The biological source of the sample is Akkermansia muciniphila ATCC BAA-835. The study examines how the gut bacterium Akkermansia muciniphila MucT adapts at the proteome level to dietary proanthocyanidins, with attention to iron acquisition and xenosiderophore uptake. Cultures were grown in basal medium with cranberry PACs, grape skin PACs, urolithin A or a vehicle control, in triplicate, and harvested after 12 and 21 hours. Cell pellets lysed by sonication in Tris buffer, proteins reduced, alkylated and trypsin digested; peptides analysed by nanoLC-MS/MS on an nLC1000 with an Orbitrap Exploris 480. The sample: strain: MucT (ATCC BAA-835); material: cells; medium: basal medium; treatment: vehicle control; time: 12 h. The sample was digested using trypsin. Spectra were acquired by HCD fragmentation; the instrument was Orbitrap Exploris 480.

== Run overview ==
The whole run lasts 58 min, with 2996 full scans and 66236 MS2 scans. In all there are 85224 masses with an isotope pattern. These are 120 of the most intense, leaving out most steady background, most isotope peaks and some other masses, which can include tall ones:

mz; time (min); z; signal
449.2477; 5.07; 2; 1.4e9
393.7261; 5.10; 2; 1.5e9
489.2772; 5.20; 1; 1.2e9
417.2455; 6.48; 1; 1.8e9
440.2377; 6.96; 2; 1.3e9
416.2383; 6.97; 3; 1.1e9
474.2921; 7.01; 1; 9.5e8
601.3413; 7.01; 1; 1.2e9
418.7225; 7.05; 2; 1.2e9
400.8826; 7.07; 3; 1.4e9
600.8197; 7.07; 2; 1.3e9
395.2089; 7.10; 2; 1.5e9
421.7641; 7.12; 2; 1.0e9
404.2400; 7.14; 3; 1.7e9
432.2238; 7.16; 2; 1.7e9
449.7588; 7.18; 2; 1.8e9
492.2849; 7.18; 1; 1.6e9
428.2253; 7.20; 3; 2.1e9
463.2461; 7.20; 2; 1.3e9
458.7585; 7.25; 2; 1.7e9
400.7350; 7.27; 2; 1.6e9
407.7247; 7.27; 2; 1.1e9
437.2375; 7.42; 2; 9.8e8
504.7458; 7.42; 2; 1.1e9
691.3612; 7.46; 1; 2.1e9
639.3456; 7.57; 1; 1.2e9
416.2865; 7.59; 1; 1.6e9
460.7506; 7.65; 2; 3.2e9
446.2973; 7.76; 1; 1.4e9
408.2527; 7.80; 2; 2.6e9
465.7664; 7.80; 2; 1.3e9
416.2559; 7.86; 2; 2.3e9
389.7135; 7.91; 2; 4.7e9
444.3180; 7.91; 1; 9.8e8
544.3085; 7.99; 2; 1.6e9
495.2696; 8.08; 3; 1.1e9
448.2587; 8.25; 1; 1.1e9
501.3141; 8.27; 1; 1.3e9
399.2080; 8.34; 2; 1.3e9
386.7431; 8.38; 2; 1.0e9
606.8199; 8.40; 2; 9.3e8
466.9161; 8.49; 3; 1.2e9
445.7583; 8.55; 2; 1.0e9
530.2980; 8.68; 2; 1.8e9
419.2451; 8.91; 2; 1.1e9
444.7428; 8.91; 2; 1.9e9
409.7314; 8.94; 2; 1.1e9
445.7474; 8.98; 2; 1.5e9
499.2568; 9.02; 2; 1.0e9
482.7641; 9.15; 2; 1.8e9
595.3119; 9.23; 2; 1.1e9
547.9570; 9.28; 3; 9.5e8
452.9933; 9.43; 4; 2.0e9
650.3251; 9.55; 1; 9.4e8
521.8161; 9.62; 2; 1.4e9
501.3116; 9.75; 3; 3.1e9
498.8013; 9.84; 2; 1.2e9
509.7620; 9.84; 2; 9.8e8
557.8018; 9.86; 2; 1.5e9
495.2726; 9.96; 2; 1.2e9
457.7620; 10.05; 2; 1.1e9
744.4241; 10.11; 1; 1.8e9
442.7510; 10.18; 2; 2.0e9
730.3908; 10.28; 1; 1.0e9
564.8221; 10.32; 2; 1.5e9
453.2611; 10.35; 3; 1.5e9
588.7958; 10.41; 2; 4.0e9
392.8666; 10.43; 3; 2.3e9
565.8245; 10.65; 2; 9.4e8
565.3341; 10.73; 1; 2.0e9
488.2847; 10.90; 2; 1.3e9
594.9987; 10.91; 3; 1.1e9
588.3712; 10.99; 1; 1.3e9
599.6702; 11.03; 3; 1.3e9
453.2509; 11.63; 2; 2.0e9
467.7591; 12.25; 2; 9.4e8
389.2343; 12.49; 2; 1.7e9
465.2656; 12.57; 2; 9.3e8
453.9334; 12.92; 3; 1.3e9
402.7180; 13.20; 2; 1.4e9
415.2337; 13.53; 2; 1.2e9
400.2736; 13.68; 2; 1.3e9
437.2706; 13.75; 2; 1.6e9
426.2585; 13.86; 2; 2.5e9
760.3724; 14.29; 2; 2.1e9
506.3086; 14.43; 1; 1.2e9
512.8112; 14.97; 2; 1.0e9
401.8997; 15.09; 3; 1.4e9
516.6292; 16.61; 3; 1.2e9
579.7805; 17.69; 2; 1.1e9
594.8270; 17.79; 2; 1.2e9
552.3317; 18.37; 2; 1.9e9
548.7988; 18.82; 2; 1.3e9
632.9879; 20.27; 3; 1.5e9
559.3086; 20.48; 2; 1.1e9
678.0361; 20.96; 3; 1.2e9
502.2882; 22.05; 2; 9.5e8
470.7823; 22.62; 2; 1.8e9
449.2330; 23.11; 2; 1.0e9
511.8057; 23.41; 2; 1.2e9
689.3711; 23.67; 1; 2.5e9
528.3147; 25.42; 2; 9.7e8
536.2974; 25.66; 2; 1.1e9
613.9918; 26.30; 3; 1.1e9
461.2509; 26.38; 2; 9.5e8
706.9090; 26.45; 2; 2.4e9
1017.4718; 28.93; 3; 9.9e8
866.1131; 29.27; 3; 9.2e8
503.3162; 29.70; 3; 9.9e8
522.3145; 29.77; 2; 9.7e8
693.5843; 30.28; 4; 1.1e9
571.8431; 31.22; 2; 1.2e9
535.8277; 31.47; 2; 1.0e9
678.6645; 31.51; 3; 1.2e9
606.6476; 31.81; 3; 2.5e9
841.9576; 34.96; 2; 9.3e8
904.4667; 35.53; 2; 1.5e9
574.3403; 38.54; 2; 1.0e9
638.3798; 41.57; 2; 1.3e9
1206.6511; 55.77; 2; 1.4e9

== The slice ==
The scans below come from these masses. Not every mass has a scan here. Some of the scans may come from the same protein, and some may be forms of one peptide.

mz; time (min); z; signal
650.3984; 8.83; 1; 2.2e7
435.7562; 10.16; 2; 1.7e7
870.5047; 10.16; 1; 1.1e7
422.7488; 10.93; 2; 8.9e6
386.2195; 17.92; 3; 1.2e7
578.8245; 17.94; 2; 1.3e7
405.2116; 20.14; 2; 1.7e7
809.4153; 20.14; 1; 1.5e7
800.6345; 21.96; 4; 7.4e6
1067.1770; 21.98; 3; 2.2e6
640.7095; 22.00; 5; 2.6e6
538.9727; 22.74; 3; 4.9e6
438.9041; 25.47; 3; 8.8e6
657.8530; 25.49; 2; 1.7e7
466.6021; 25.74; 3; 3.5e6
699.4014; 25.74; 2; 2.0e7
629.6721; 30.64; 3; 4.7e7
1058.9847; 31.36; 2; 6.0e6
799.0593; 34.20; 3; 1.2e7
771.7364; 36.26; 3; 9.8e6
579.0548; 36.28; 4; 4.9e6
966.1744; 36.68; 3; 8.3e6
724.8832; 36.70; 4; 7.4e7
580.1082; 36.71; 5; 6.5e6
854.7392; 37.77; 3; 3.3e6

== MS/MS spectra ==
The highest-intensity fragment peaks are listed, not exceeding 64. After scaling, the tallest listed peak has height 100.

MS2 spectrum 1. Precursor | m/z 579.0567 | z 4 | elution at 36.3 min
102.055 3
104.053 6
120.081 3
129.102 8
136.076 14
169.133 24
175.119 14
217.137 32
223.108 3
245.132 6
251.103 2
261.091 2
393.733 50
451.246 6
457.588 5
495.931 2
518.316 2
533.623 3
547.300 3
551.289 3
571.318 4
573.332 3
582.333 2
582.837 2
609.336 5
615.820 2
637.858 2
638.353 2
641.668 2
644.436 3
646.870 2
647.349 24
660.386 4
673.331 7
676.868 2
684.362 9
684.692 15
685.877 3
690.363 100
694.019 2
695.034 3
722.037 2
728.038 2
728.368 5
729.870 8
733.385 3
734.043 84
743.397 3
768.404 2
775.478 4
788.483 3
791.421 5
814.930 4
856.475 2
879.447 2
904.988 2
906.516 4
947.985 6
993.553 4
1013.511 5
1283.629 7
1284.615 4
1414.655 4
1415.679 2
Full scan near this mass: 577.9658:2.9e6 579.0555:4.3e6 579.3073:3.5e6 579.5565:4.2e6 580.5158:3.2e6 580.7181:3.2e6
Peaks accounted for:
m/z 175.119: y1 +R
m/z 573.332: y5
m/z 393.733: y7(2+) +GR
m/z 451.246: y8(2+) +D
m/z 551.289: y10(2+) +AE
m/z 685.877: y12(2+) +RL
m/z 457.588: y12(3+)
m/z 743.397: y13(2+) +D
m/z 495.931: y13(3+)
m/z 533.623: y14(3+) +L
m/z 856.475: y15(2+) +L
m/z 571.318: y15(3+)
m/z 609.336: y16(3+) +N
m/z 647.349: y17(3+) +N
m/z 690.363: y18(3+) +E
m/z 734.043: y19(3+) +M
m/z 245.132: b2 +IM
m/z 676.868: y12-H2O(2+)
m/z 791.421: y14-NH3(2+)
m/z 904.988: y16-NH3(2+)
m/z 217.137: a2
m/z 261.091: ME internal
m/z 102.055: imm. E
m/z 104.053: imm. M
Possible identities:
* IMENNLLDRLAEDGRLGIDR	0.99
From: Adenylosuccinate lyase (Amuc_1941, B2UNN8)
Probable co-eluting peptide: YSMMVTLLAK/2 at m/z 578.81, with b2 251.103, y6 644.436, y7 775.478, y8 906.516, y9 993.553

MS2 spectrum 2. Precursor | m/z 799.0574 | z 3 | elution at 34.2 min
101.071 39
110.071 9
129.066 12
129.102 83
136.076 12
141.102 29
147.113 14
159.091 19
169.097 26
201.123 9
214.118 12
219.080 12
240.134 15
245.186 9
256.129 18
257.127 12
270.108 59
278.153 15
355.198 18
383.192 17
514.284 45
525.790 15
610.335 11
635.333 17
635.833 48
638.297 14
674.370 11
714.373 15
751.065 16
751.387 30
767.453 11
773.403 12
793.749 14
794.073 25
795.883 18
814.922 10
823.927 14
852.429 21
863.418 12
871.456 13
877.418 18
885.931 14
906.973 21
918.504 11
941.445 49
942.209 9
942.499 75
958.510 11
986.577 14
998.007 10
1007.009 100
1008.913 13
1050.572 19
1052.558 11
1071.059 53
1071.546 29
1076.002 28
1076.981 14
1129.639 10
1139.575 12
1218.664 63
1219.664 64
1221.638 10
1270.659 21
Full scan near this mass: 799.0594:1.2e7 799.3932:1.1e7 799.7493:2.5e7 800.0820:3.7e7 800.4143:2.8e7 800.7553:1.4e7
Peaks accounted for:
m/z 245.186: y2 +IL
m/z 514.284: y5 +PGD
m/z 219.080: b2 +SM
m/z 795.883: b15(2+)
m/z 877.418: b16(2+) +Y
m/z 941.445: b17(2+) +Q
m/z 1076.002: b20(2+) +PGD
m/z 101.071: imm. Q
m/z 136.076: imm. Y
Possible identities:
* SMVKEVTDRFPDGAGYQPGDIL	0.60
From: Adenylosuccinate lyase (Amuc_1941, B2UNN8), if the peptide is right
Probable co-eluting peptide: GAQKEAAERFGISTVTISSWMK/3 at m/z 799.75, with b2 129.066, y1 147.113, b3 257.127, y2 278.153, y5 638.297, y7 852.429, y10 1139.575

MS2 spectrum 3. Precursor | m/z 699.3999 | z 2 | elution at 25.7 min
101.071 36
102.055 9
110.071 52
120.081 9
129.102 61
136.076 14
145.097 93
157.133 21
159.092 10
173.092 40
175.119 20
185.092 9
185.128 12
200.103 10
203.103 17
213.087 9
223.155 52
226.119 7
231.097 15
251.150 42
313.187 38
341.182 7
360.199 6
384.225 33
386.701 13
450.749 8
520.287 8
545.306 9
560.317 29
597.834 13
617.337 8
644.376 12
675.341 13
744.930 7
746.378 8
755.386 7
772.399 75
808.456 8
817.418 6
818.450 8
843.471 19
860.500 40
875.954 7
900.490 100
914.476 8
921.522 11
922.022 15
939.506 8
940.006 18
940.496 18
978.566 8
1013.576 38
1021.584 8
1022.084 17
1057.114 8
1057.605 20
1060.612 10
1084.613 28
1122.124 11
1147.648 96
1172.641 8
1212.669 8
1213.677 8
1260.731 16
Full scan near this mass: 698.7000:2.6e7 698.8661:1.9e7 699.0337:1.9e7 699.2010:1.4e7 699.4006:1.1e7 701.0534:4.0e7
Peaks accounted for:
m/z 175.119: y1 +R
m/z 860.500: y7
m/z 1060.612: y9 +SL
m/z 1147.648: y10 +S
m/z 1260.731: y11 +I
m/z 251.150: b2 +HI
m/z 843.471: y7-NH3
m/z 520.287: b5-H2O
m/z 617.337: b6-H2O
m/z 223.155: a2
m/z 101.071: imm. Q
m/z 110.071: imm. H
m/z 136.076: imm. Y
Possible identities:
* HISSLPVQYVVR	0.90
From: Peptidase M23 (Amuc_0465, B2UNJ1)
Probable co-eluting peptide: AIQALGAQVQIER/2 at m/z 698.90, with b2 185.128, b3 313.187, b4 384.225, y4 545.306, y5 644.376, y8 900.490, y9 1013.576, y10 1084.613, y11 1212.669

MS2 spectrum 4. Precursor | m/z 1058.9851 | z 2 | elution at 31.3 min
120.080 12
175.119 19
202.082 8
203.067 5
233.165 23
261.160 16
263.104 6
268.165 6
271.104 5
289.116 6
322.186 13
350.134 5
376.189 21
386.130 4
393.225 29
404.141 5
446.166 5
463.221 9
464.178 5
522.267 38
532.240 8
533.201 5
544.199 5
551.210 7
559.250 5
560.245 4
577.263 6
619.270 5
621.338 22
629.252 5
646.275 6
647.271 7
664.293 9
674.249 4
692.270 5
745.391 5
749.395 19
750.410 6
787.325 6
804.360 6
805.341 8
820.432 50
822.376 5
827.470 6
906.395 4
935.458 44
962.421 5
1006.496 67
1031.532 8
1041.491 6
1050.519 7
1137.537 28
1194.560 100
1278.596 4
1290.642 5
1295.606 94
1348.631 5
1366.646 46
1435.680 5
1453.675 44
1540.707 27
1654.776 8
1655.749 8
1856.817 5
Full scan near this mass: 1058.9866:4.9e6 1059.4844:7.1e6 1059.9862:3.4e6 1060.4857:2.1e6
Peaks accounted for:
m/z 175.119: y1 +R
m/z 322.186: y2 +F
m/z 393.225: y3 +A
m/z 522.267: y4 +E
m/z 621.338: y5 +V
m/z 749.395: y6 +Q
m/z 820.432: y7 +A
m/z 935.458: y8 +D
m/z 1006.496: y9 +A
m/z 1137.537: y10 +M
m/z 1194.560: y11 +G
m/z 1295.606: y12 +T
m/z 1366.646: y13 +A
m/z 1453.675: y14 +S
m/z 1540.707: y15 +S
m/z 1856.817: y18 +DSN
m/z 261.160: b2 +IF
m/z 376.189: b3 +D
m/z 463.221: b4 +S
m/z 577.263: b5 +N
m/z 664.293: b6 +S
m/z 1348.631: y13-H2O
m/z 559.250: b5-H2O
m/z 647.271: b6-NH3
m/z 804.360: b8-H2O
m/z 805.341: b8-NH3
m/z 962.421: b10-H2O
m/z 233.165: a2
m/z 202.082: SN internal
m/z 203.067: DS internal
m/z 263.104: FD internal
m/z 271.104: SNS-H2O internal
m/z 289.116: SNS internal
m/z 350.134: FDS internal
m/z 404.141: DSNS internal
m/z 464.178: FDSN internal
m/z 120.080: imm. F
Possible identities:
* IFDSNSSATGMADAQVEAFR	0.99
From: Adenylosuccinate lyase (Amuc_1941, B2UNN8)

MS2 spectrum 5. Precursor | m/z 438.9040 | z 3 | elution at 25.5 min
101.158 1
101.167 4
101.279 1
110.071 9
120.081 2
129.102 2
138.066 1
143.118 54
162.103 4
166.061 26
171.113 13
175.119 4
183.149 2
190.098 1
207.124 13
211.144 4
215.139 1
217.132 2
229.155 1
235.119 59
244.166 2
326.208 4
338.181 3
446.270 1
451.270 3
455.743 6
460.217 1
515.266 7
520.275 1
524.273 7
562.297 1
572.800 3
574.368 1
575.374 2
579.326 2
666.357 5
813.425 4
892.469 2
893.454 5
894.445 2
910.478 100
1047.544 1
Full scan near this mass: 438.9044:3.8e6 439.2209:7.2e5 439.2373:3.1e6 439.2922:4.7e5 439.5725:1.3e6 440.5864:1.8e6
Peaks accounted for:
m/z 175.119: y1 +R
m/z 338.181: y2 +Y
m/z 451.270: y3 +L
m/z 579.326: y4 +Q
m/z 666.357: y5 +S
m/z 813.425: y6 +F
m/z 910.478: y7 +P
m/z 455.743: y7(2+)
m/z 1047.544: y8 +H
m/z 524.273: y8(2+)
m/z 572.800: y9(2+) +P
m/z 171.113: b2 +AV
m/z 562.297: y4-NH3
m/z 892.469: y7-H2O
m/z 893.454: y7-NH3
m/z 515.266: y8-H2O(2+)
m/z 143.118: a2
m/z 207.124: PH-CO internal
m/z 235.119: PH internal
m/z 460.217: PFSQ internal
m/z 110.071: imm. H
m/z 120.081: imm. F
Possible identities:
* AVPHPFSQLYR	0.99
From: Peptidase M23 (Amuc_0465, B2UNJ1)

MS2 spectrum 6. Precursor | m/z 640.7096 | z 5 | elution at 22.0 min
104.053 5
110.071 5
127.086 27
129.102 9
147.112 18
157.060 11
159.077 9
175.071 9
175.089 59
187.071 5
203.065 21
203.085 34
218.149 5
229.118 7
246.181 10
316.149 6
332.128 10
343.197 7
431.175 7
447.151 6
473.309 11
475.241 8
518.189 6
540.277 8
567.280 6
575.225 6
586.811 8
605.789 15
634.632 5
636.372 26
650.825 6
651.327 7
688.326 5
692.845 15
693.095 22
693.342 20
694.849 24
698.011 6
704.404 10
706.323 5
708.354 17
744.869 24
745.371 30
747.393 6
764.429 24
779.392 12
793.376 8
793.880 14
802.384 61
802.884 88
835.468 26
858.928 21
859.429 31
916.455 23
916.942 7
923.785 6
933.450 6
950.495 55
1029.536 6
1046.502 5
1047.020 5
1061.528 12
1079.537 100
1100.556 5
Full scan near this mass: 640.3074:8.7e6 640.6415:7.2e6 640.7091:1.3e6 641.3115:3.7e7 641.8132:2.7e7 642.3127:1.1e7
Peaks accounted for:
m/z 706.323: y13(2+)
m/z 698.011: y21(3+)
m/z 187.071: b2 +DA
m/z 688.326: b14(2+)
m/z 159.077: a2
m/z 110.071: imm. H
Possible identities:
* DASGTPLDDVHPVAGGTVVHASANPTHSNYGR	0.60
From: Peptidase M23 (Amuc_0465, B2UNJ1), if the peptide is right
Probable co-eluting peptide: AMEDAQYNLVK/2 at m/z 641.31, with y1 147.112, b2 203.085, y2 246.181, b3 332.128, b4 447.151, y4 473.309, b5 518.189, y5 636.372, y6 764.429, y7 835.468, y8 950.495, y9 1079.537

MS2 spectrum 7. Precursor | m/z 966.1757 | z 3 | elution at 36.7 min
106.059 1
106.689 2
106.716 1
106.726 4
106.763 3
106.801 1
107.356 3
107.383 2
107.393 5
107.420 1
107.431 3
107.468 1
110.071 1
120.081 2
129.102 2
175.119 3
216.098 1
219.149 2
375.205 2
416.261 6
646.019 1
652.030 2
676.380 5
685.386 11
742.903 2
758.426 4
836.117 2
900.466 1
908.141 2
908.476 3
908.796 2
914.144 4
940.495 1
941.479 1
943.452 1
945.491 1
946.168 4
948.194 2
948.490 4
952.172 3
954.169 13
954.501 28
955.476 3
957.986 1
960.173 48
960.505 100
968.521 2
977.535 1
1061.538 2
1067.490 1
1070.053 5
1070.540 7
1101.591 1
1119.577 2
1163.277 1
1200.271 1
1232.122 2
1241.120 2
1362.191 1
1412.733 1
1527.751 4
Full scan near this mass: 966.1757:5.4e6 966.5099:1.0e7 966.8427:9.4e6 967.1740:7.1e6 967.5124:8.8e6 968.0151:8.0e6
Relative to scan 1, this peptide measures about 583.31 Da heavier. Shared peaks include scan 1's y1. Moved by the same mass, divided by the ion's charge: scan 1's y7(2+) to 685.386 (y12(2+) here), y8(2+) to 742.903 (y13(2+) here), y12(2+) to 977.535 (y17(2+) here).
Peaks accounted for:
m/z 175.119: y1 +R
m/z 416.261: y3 +LQ
m/z 758.426: y6 +RAD
m/z 685.386: y12(2+)
m/z 742.903: y13(2+) +D
m/z 977.535: y17(2+)
m/z 943.452: b8
m/z 1412.733: b12
m/z 1527.751: b13 +D
m/z 1070.053: b19(2+)
m/z 1241.120: b22(2+) +RAD
m/z 968.521: y8-H2O
m/z 676.380: y12-H2O(2+)
m/z 1061.538: b19-NH3(2+)
m/z 1232.122: b22-H2O(2+)
m/z 960.173: precursor-H2O(3+)
m/z 960.505: precursor-NH3(3+)
Possible identities:
* IMENNLLDRLAEDGRLGIDRADLQR	0.90
From: Adenylosuccinate lyase (Amuc_1941, B2UNN8)

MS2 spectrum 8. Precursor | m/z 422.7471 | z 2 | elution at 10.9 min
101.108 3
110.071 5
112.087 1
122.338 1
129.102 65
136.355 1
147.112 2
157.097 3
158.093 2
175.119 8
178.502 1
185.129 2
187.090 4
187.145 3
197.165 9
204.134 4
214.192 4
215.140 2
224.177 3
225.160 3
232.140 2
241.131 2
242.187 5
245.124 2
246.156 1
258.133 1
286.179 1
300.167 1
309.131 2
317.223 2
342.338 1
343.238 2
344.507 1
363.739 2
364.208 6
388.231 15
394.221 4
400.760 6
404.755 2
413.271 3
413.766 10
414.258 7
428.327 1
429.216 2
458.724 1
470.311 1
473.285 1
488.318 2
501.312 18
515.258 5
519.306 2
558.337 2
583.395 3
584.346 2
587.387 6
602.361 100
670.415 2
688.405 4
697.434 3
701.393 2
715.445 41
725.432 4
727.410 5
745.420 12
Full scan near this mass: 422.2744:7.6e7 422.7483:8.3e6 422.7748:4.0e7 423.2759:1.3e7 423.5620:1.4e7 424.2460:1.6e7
Peaks accounted for:
m/z 147.112: y1 +K
m/z 204.134: y2 +G
m/z 317.223: y3 +I
m/z 688.405: y7
m/z 745.420: y8 +G
m/z 157.097: b2 +VG
m/z 429.216: b5 +TGN
m/z 727.410: y8-H2O
m/z 364.208: y8-H2O(2+)
m/z 129.102: a2
m/z 101.108: imm. K
Possible identities:
* VGTGNVIGK	0.80
From: Peptidase M23 (Amuc_0465, B2UNJ1), if the peptide is right
Probable co-eluting peptide: KITLAAAR/2 at m/z 422.27, with y1 175.119, b2 242.187, y2 246.156, y4 388.231, y5 501.312, y6 602.361, y7 715.445

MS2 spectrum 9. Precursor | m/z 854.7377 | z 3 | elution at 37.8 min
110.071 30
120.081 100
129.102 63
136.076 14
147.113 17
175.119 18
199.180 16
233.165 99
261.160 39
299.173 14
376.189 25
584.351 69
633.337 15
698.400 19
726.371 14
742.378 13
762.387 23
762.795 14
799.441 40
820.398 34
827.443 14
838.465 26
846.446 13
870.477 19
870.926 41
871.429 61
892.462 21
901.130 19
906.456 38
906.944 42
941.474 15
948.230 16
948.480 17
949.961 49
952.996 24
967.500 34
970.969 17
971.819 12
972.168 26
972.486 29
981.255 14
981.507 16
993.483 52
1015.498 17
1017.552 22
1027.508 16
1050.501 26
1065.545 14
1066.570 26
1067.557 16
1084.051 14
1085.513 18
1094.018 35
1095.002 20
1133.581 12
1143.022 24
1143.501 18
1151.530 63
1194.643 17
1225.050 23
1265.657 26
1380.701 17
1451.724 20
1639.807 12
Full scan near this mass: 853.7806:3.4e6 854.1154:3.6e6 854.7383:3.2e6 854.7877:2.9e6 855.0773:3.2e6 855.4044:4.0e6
Relative to scan 4, the neutral mass is about 445.24 Da heavier. The peaks in common include that scan's b2 and b3. Shifted by that mass: scan 4's y3 to 838.465 (y7 here), y4 to 967.500 (y8 here), y5 to 1066.570 (y9 here), y6 to 1194.643 (y10 here), y7 to 1265.657 (y11 here).
Peaks accounted for:
m/z 147.113: y1 +K
m/z 838.465: y7
m/z 967.500: y8 +E
m/z 1066.570: y9 +V
m/z 1194.643: y10 +Q
m/z 1265.657: y11 +A
m/z 633.337: y11(2+)
m/z 1380.701: y12 +D
m/z 1451.724: y13 +A
m/z 726.371: y13(2+)
m/z 1639.807: y15 +GM
m/z 820.398: y15(2+)
m/z 870.926: y16(2+) +T
m/z 906.456: y17(2+) +A
m/z 949.961: y18(2+) +S
m/z 993.483: y19(2+) +S
m/z 1050.501: y20(2+) +N
m/z 1094.018: y21(2+) +S
m/z 1151.530: y22(2+) +D
m/z 1225.050: y23(2+) +F
m/z 261.160: b2 +IF
m/z 376.189: b3 +D
m/z 129.102: y1-H2O
m/z 1085.513: y21-NH3(2+)
m/z 1143.022: y22-NH3(2+)
m/z 233.165: a2
m/z 299.173: AQV internal
m/z 120.081: imm. F
m/z 871.429: y16(2+) M+1
Possible identities:
* IFDSNSSATGMADAQVEAFRSMVK	0.99
From: Adenylosuccinate lyase (Amuc_1941, B2UNN8)

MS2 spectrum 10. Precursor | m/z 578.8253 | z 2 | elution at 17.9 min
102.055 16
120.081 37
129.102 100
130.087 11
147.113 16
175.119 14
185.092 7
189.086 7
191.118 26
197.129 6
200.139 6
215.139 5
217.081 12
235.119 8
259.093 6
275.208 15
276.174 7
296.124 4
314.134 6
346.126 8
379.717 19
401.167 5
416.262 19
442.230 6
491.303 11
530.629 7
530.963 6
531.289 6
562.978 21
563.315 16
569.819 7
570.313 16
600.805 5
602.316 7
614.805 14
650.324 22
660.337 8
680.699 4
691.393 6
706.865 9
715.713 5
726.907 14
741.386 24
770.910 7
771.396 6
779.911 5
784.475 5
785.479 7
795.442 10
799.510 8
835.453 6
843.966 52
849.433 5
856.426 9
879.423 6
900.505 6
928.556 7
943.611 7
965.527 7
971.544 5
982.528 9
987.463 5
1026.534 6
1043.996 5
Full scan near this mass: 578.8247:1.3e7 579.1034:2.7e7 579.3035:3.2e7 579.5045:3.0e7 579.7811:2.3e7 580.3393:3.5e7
Peaks accounted for:
m/z 175.119: y1 +R
m/z 416.262: y3 +LQ
m/z 531.289: y4 +D
m/z 379.717: y6(2+) +RA
m/z 741.386: b7
m/z 982.528: b9 +LQ
m/z 856.426: y7-NH3
m/z 1026.534: y9-NH3
m/z 569.819: precursor-H2O(2+)
m/z 570.313: precursor-NH3(2+)
Possible identities:
* LGIDRADLQR	0.99
From: Adenylosuccinate lyase (Amuc_1941, B2UNN8)

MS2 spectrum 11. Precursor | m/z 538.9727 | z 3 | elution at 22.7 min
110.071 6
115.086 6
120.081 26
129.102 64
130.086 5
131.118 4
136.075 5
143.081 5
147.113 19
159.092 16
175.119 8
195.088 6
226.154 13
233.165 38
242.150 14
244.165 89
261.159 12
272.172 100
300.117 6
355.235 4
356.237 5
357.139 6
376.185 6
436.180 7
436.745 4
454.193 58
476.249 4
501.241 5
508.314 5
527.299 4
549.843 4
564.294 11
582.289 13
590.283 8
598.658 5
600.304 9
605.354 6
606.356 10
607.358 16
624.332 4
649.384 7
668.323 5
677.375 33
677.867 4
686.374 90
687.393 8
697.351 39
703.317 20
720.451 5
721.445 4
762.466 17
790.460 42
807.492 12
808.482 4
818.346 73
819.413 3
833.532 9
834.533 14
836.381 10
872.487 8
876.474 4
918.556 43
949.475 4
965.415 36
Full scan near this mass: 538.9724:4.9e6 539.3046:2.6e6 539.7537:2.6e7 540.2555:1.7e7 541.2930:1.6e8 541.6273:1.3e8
Peaks accounted for:
m/z 147.113: y1 +K
m/z 244.165: y2 +P
m/z 600.304: y6
m/z 697.351: y7 +P
m/z 564.294: b4
m/z 677.375: b5 +L
m/z 790.460: b6 +L
m/z 918.556: b7 +K
m/z 686.374: b12(2+)
m/z 129.102: y1-H2O
m/z 130.086: y1-NH3
m/z 226.154: y2-H2O
m/z 582.289: y6-H2O
m/z 677.867: b12-NH3(2+)
m/z 649.384: a5
m/z 762.466: a6
m/z 300.117: PSD internal
m/z 357.139: GPSD internal
m/z 454.193: PGPSD internal
m/z 120.081: imm. F
m/z 136.075: imm. Y
Possible identities:
* RYPFLLKPGPSDPK	0.99
From: Peptidase M23 (Amuc_0465, B2UNJ1)
Probable co-eluting peptide: IFDCVNDPR/2 at m/z 539.75, with y1 175.119, b2 261.159, y2 272.172, b3 376.185, y4 501.241, y6 703.317, y7 818.346, y8 965.415

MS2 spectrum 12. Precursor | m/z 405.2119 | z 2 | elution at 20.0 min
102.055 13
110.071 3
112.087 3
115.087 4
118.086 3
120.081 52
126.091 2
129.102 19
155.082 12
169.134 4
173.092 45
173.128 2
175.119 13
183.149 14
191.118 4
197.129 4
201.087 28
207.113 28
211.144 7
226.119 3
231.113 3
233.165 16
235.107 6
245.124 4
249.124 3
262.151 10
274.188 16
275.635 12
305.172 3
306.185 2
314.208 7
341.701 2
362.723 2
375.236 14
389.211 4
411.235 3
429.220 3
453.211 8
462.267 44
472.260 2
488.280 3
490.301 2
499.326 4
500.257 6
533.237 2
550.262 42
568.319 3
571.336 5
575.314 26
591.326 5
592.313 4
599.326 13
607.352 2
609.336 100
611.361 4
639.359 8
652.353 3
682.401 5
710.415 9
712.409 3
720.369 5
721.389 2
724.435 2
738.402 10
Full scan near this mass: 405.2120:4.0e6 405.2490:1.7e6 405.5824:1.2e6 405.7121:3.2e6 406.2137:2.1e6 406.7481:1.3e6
Peaks accounted for:
m/z 175.119: y1 +R
m/z 262.151: y2 +S
m/z 375.236: y3 +L
m/z 462.267: y4 +S
m/z 609.336: y5 +F
m/z 305.172: y5(2+)
m/z 201.087: b2 +AE
m/z 245.124: y2-NH3
m/z 591.326: y5-H2O
m/z 592.313: y5-NH3
m/z 720.369: y6-H2O
m/z 173.092: a2
m/z 207.113: FS-CO internal
m/z 235.107: FS internal
m/z 102.055: imm. E
m/z 112.087: imm. R-NH3
m/z 120.081: imm. F
Possible identities:
* AEFSLSR	0.99
From: Peptidase M23 (Amuc_0465, B2UNJ1)

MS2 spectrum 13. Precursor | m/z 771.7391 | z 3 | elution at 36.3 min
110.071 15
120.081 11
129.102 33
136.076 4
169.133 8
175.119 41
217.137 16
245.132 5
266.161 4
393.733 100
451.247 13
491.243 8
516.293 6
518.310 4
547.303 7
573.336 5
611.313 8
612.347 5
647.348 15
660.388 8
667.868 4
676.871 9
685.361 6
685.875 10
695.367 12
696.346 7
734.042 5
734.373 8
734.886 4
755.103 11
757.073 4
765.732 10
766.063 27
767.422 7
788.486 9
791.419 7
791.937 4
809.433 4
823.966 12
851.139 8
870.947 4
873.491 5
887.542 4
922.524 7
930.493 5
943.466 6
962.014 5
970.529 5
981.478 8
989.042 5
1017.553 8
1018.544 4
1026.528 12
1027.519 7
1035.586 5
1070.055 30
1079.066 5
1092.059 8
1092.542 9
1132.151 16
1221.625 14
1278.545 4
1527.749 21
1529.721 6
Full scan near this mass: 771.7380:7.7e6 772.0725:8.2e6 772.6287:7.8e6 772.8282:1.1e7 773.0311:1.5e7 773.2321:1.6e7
Same neutral mass as scan 1, in a different charge state and at about the same time. The peaks in common include scan 1's b2, y1, y5, y7(2+), y8(2+), y12(2+), y17(3+) and y19(3+).
Peaks accounted for:
m/z 175.119: y1 +R
m/z 573.336: y5
m/z 393.733: y7(2+) +GR
m/z 451.247: y8(2+) +D
m/z 685.875: y12(2+)
m/z 970.529: y17(2+)
m/z 647.348: y17(3+)
m/z 734.042: y19(3+) +ME
m/z 245.132: b2 +IM
m/z 943.466: b8
m/z 1527.749: b13
m/z 870.947: b15(2+) +GR
m/z 1070.055: b19(2+)
m/z 676.871: y12-H2O(2+)
m/z 734.886: y13-NH3(2+)
m/z 791.419: y14-NH3(2+)
m/z 962.014: y17-NH3(2+)
m/z 1026.528: y18-NH3(2+)
m/z 1092.059: y19-NH3(2+)
m/z 217.137: a2
m/z 765.732: precursor-H2O(3+)
m/z 766.063: precursor-NH3(3+)
m/z 734.373: y19(3+) M+1
Possible identities:
* IMENNLLDRLAEDGRLGIDR	0.90
From: Adenylosuccinate lyase (Amuc_1941, B2UNN8)
Probable co-eluting peptide: HKAMDLIGDLTLCGKPILGHVIAIKPGHGPNTELTAK/5 at m/z 772.63, with b2 266.161, b6 696.346, b7 809.433, y9 930.493, b9 981.478, y12 1221.625

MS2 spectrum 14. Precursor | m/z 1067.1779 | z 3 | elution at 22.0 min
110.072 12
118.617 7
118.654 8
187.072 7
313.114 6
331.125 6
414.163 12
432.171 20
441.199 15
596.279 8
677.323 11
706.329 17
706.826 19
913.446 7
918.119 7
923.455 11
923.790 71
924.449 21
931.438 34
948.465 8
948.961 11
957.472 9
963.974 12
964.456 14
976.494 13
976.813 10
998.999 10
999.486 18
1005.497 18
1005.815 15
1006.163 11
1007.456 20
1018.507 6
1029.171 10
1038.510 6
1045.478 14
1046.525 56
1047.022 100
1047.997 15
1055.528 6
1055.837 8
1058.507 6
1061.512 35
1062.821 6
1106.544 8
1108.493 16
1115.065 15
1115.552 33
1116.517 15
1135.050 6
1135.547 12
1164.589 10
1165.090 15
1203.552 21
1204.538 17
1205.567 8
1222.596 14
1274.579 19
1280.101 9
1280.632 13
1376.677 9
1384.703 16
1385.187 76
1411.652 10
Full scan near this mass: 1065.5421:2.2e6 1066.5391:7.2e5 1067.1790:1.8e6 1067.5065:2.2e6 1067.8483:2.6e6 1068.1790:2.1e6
Peaks accounted for:
m/z 596.279: y5
m/z 931.438: y8 +PTH
m/z 1045.478: y9 +N
m/z 1116.517: y10 +A
m/z 1203.552: y11 +S
m/z 1274.579: y12 +A
m/z 1411.652: y13 +H
m/z 706.329: y13(2+)
m/z 948.465: y19(2+)
m/z 1046.525: y21(2+) +PV
m/z 1115.065: y22(2+) +H
m/z 1164.589: y23(2+) +V
m/z 1384.703: y27(2+)
m/z 187.072: b2 +DA
m/z 331.125: b4 +SG
m/z 432.171: b5 +T
m/z 1108.493: b11
m/z 1205.567: b12 +P
m/z 998.999: b21(2+)
m/z 1135.050: b24(2+) +SAN
m/z 1106.544: y22-NH3(2+)
m/z 313.114: b4-H2O
m/z 414.163: b5-H2O
m/z 1061.512: precursor-NH3(3+)
m/z 441.199: PLDD internal
m/z 677.323: PLDDVH internal
m/z 110.072: imm. H
m/z 706.826: y13(2+) M+1
m/z 948.961: y19(2+) M+1
m/z 1047.022: y21(2+) M+1
m/z 1135.547: b24(2+) M+1
m/z 1165.090: y23(2+) M+1
Possible identities:
* DASGTPLDDVHPVAGGTVVHASANPTHSNYGR	0.90
From: Peptidase M23 (Amuc_0465, B2UNJ1)

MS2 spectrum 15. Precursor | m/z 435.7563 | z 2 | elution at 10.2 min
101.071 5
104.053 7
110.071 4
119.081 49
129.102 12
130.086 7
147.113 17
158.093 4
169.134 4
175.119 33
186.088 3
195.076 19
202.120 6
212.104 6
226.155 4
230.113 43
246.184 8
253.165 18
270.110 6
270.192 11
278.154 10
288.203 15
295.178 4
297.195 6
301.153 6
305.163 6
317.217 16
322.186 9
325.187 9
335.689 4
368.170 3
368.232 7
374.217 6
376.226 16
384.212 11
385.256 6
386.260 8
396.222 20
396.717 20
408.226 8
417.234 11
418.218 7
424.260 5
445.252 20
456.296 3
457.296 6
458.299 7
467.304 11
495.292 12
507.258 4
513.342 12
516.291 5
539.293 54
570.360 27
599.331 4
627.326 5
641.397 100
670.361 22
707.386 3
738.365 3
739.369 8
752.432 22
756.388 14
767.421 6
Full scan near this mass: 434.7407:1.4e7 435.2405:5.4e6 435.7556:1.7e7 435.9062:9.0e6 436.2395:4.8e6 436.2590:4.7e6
Peaks accounted for:
m/z 147.113: y1 +K
m/z 246.184: y2 +V
m/z 317.217: y3 +A
m/z 513.342: y5 +PV
m/z 570.360: y6 +G
m/z 641.397: y7 +A
m/z 230.113: b2 +TQ
m/z 301.153: b3 +A
m/z 129.102: y1-H2O
m/z 130.086: y1-NH3
m/z 752.432: y8-NH3
m/z 212.104: b2-H2O
m/z 202.120: a2
m/z 325.187: AGPV internal
m/z 101.071: imm. Q
Possible identities:
* TQAGPVAVK	0.99
From: Peptidase M23 (Amuc_0465, B2UNJ1)

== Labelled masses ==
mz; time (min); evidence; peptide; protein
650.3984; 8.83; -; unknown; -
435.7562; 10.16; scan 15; TQAGPVAVK; Peptidase M23 (B2UNJ1)
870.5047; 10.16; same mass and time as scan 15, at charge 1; TQAGPVAVK; Peptidase M23 (B2UNJ1)
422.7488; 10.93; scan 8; VGTGNVIGK (uncertain); Peptidase M23 (B2UNJ1), if the peptide is right
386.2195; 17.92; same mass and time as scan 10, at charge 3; LGIDRADLQR; Adenylosuccinate lyase (B2UNN8)
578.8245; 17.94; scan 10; LGIDRADLQR; Adenylosuccinate lyase (B2UNN8)
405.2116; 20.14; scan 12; AEFSLSR; Peptidase M23 (B2UNJ1)
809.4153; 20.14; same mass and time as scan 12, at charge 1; AEFSLSR; Peptidase M23 (B2UNJ1)
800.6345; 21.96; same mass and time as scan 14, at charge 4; DASGTPLDDVHPVAGGTVVHASANPTHSNYGR; Peptidase M23 (B2UNJ1)
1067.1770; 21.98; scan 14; DASGTPLDDVHPVAGGTVVHASANPTHSNYGR; Peptidase M23 (B2UNJ1)
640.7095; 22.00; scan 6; DASGTPLDDVHPVAGGTVVHASANPTHSNYGR (uncertain); Peptidase M23 (B2UNJ1), if the peptide is right
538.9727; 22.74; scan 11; RYPFLLKPGPSDPK; Peptidase M23 (B2UNJ1)
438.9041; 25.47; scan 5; AVPHPFSQLYR; Peptidase M23 (B2UNJ1)
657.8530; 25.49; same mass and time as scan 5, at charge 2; AVPHPFSQLYR; Peptidase M23 (B2UNJ1)
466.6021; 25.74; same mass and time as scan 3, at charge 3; HISSLPVQYVVR; Peptidase M23 (B2UNJ1)
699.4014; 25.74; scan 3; HISSLPVQYVVR; Peptidase M23 (B2UNJ1)
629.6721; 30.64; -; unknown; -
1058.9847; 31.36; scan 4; IFDSNSSATGMADAQVEAFR; Adenylosuccinate lyase (B2UNN8)
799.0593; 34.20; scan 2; SMVKEVTDRFPDGAGYQPGDIL (uncertain); Adenylosuccinate lyase (B2UNN8), if the peptide is right
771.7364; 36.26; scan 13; IMENNLLDRLAEDGRLGIDR; Adenylosuccinate lyase (B2UNN8)
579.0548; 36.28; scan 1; IMENNLLDRLAEDGRLGIDR; Adenylosuccinate lyase (B2UNN8)
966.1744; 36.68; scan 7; IMENNLLDRLAEDGRLGIDRADLQR; Adenylosuccinate lyase (B2UNN8)
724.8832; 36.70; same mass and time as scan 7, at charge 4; IMENNLLDRLAEDGRLGIDRADLQR; Adenylosuccinate lyase (B2UNN8)
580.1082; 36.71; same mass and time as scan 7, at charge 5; IMENNLLDRLAEDGRLGIDRADLQR; Adenylosuccinate lyase (B2UNN8)
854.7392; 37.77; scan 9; IFDSNSSATGMADAQVEAFRSMVK; Adenylosuccinate lyase (B2UNN8)

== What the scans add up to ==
- Scans 1, 4, 7, 9, 10 and 13: 5 peptides of Adenylosuccinate lyase (Amuc_1941, B2UNN8). These scans cover residues 408-456 of its 474 residues. Scan 2 may belong here too.
- Scans 3, 5, 11, 12, 14 and 15: 6 peptides of Peptidase M23 (Amuc_0465, B2UNJ1). These scans cover residues 75-83, 96-127, 232-250, 263-276 and 306-316 of its 347 residues. Scans 6 and 8 may belong here too.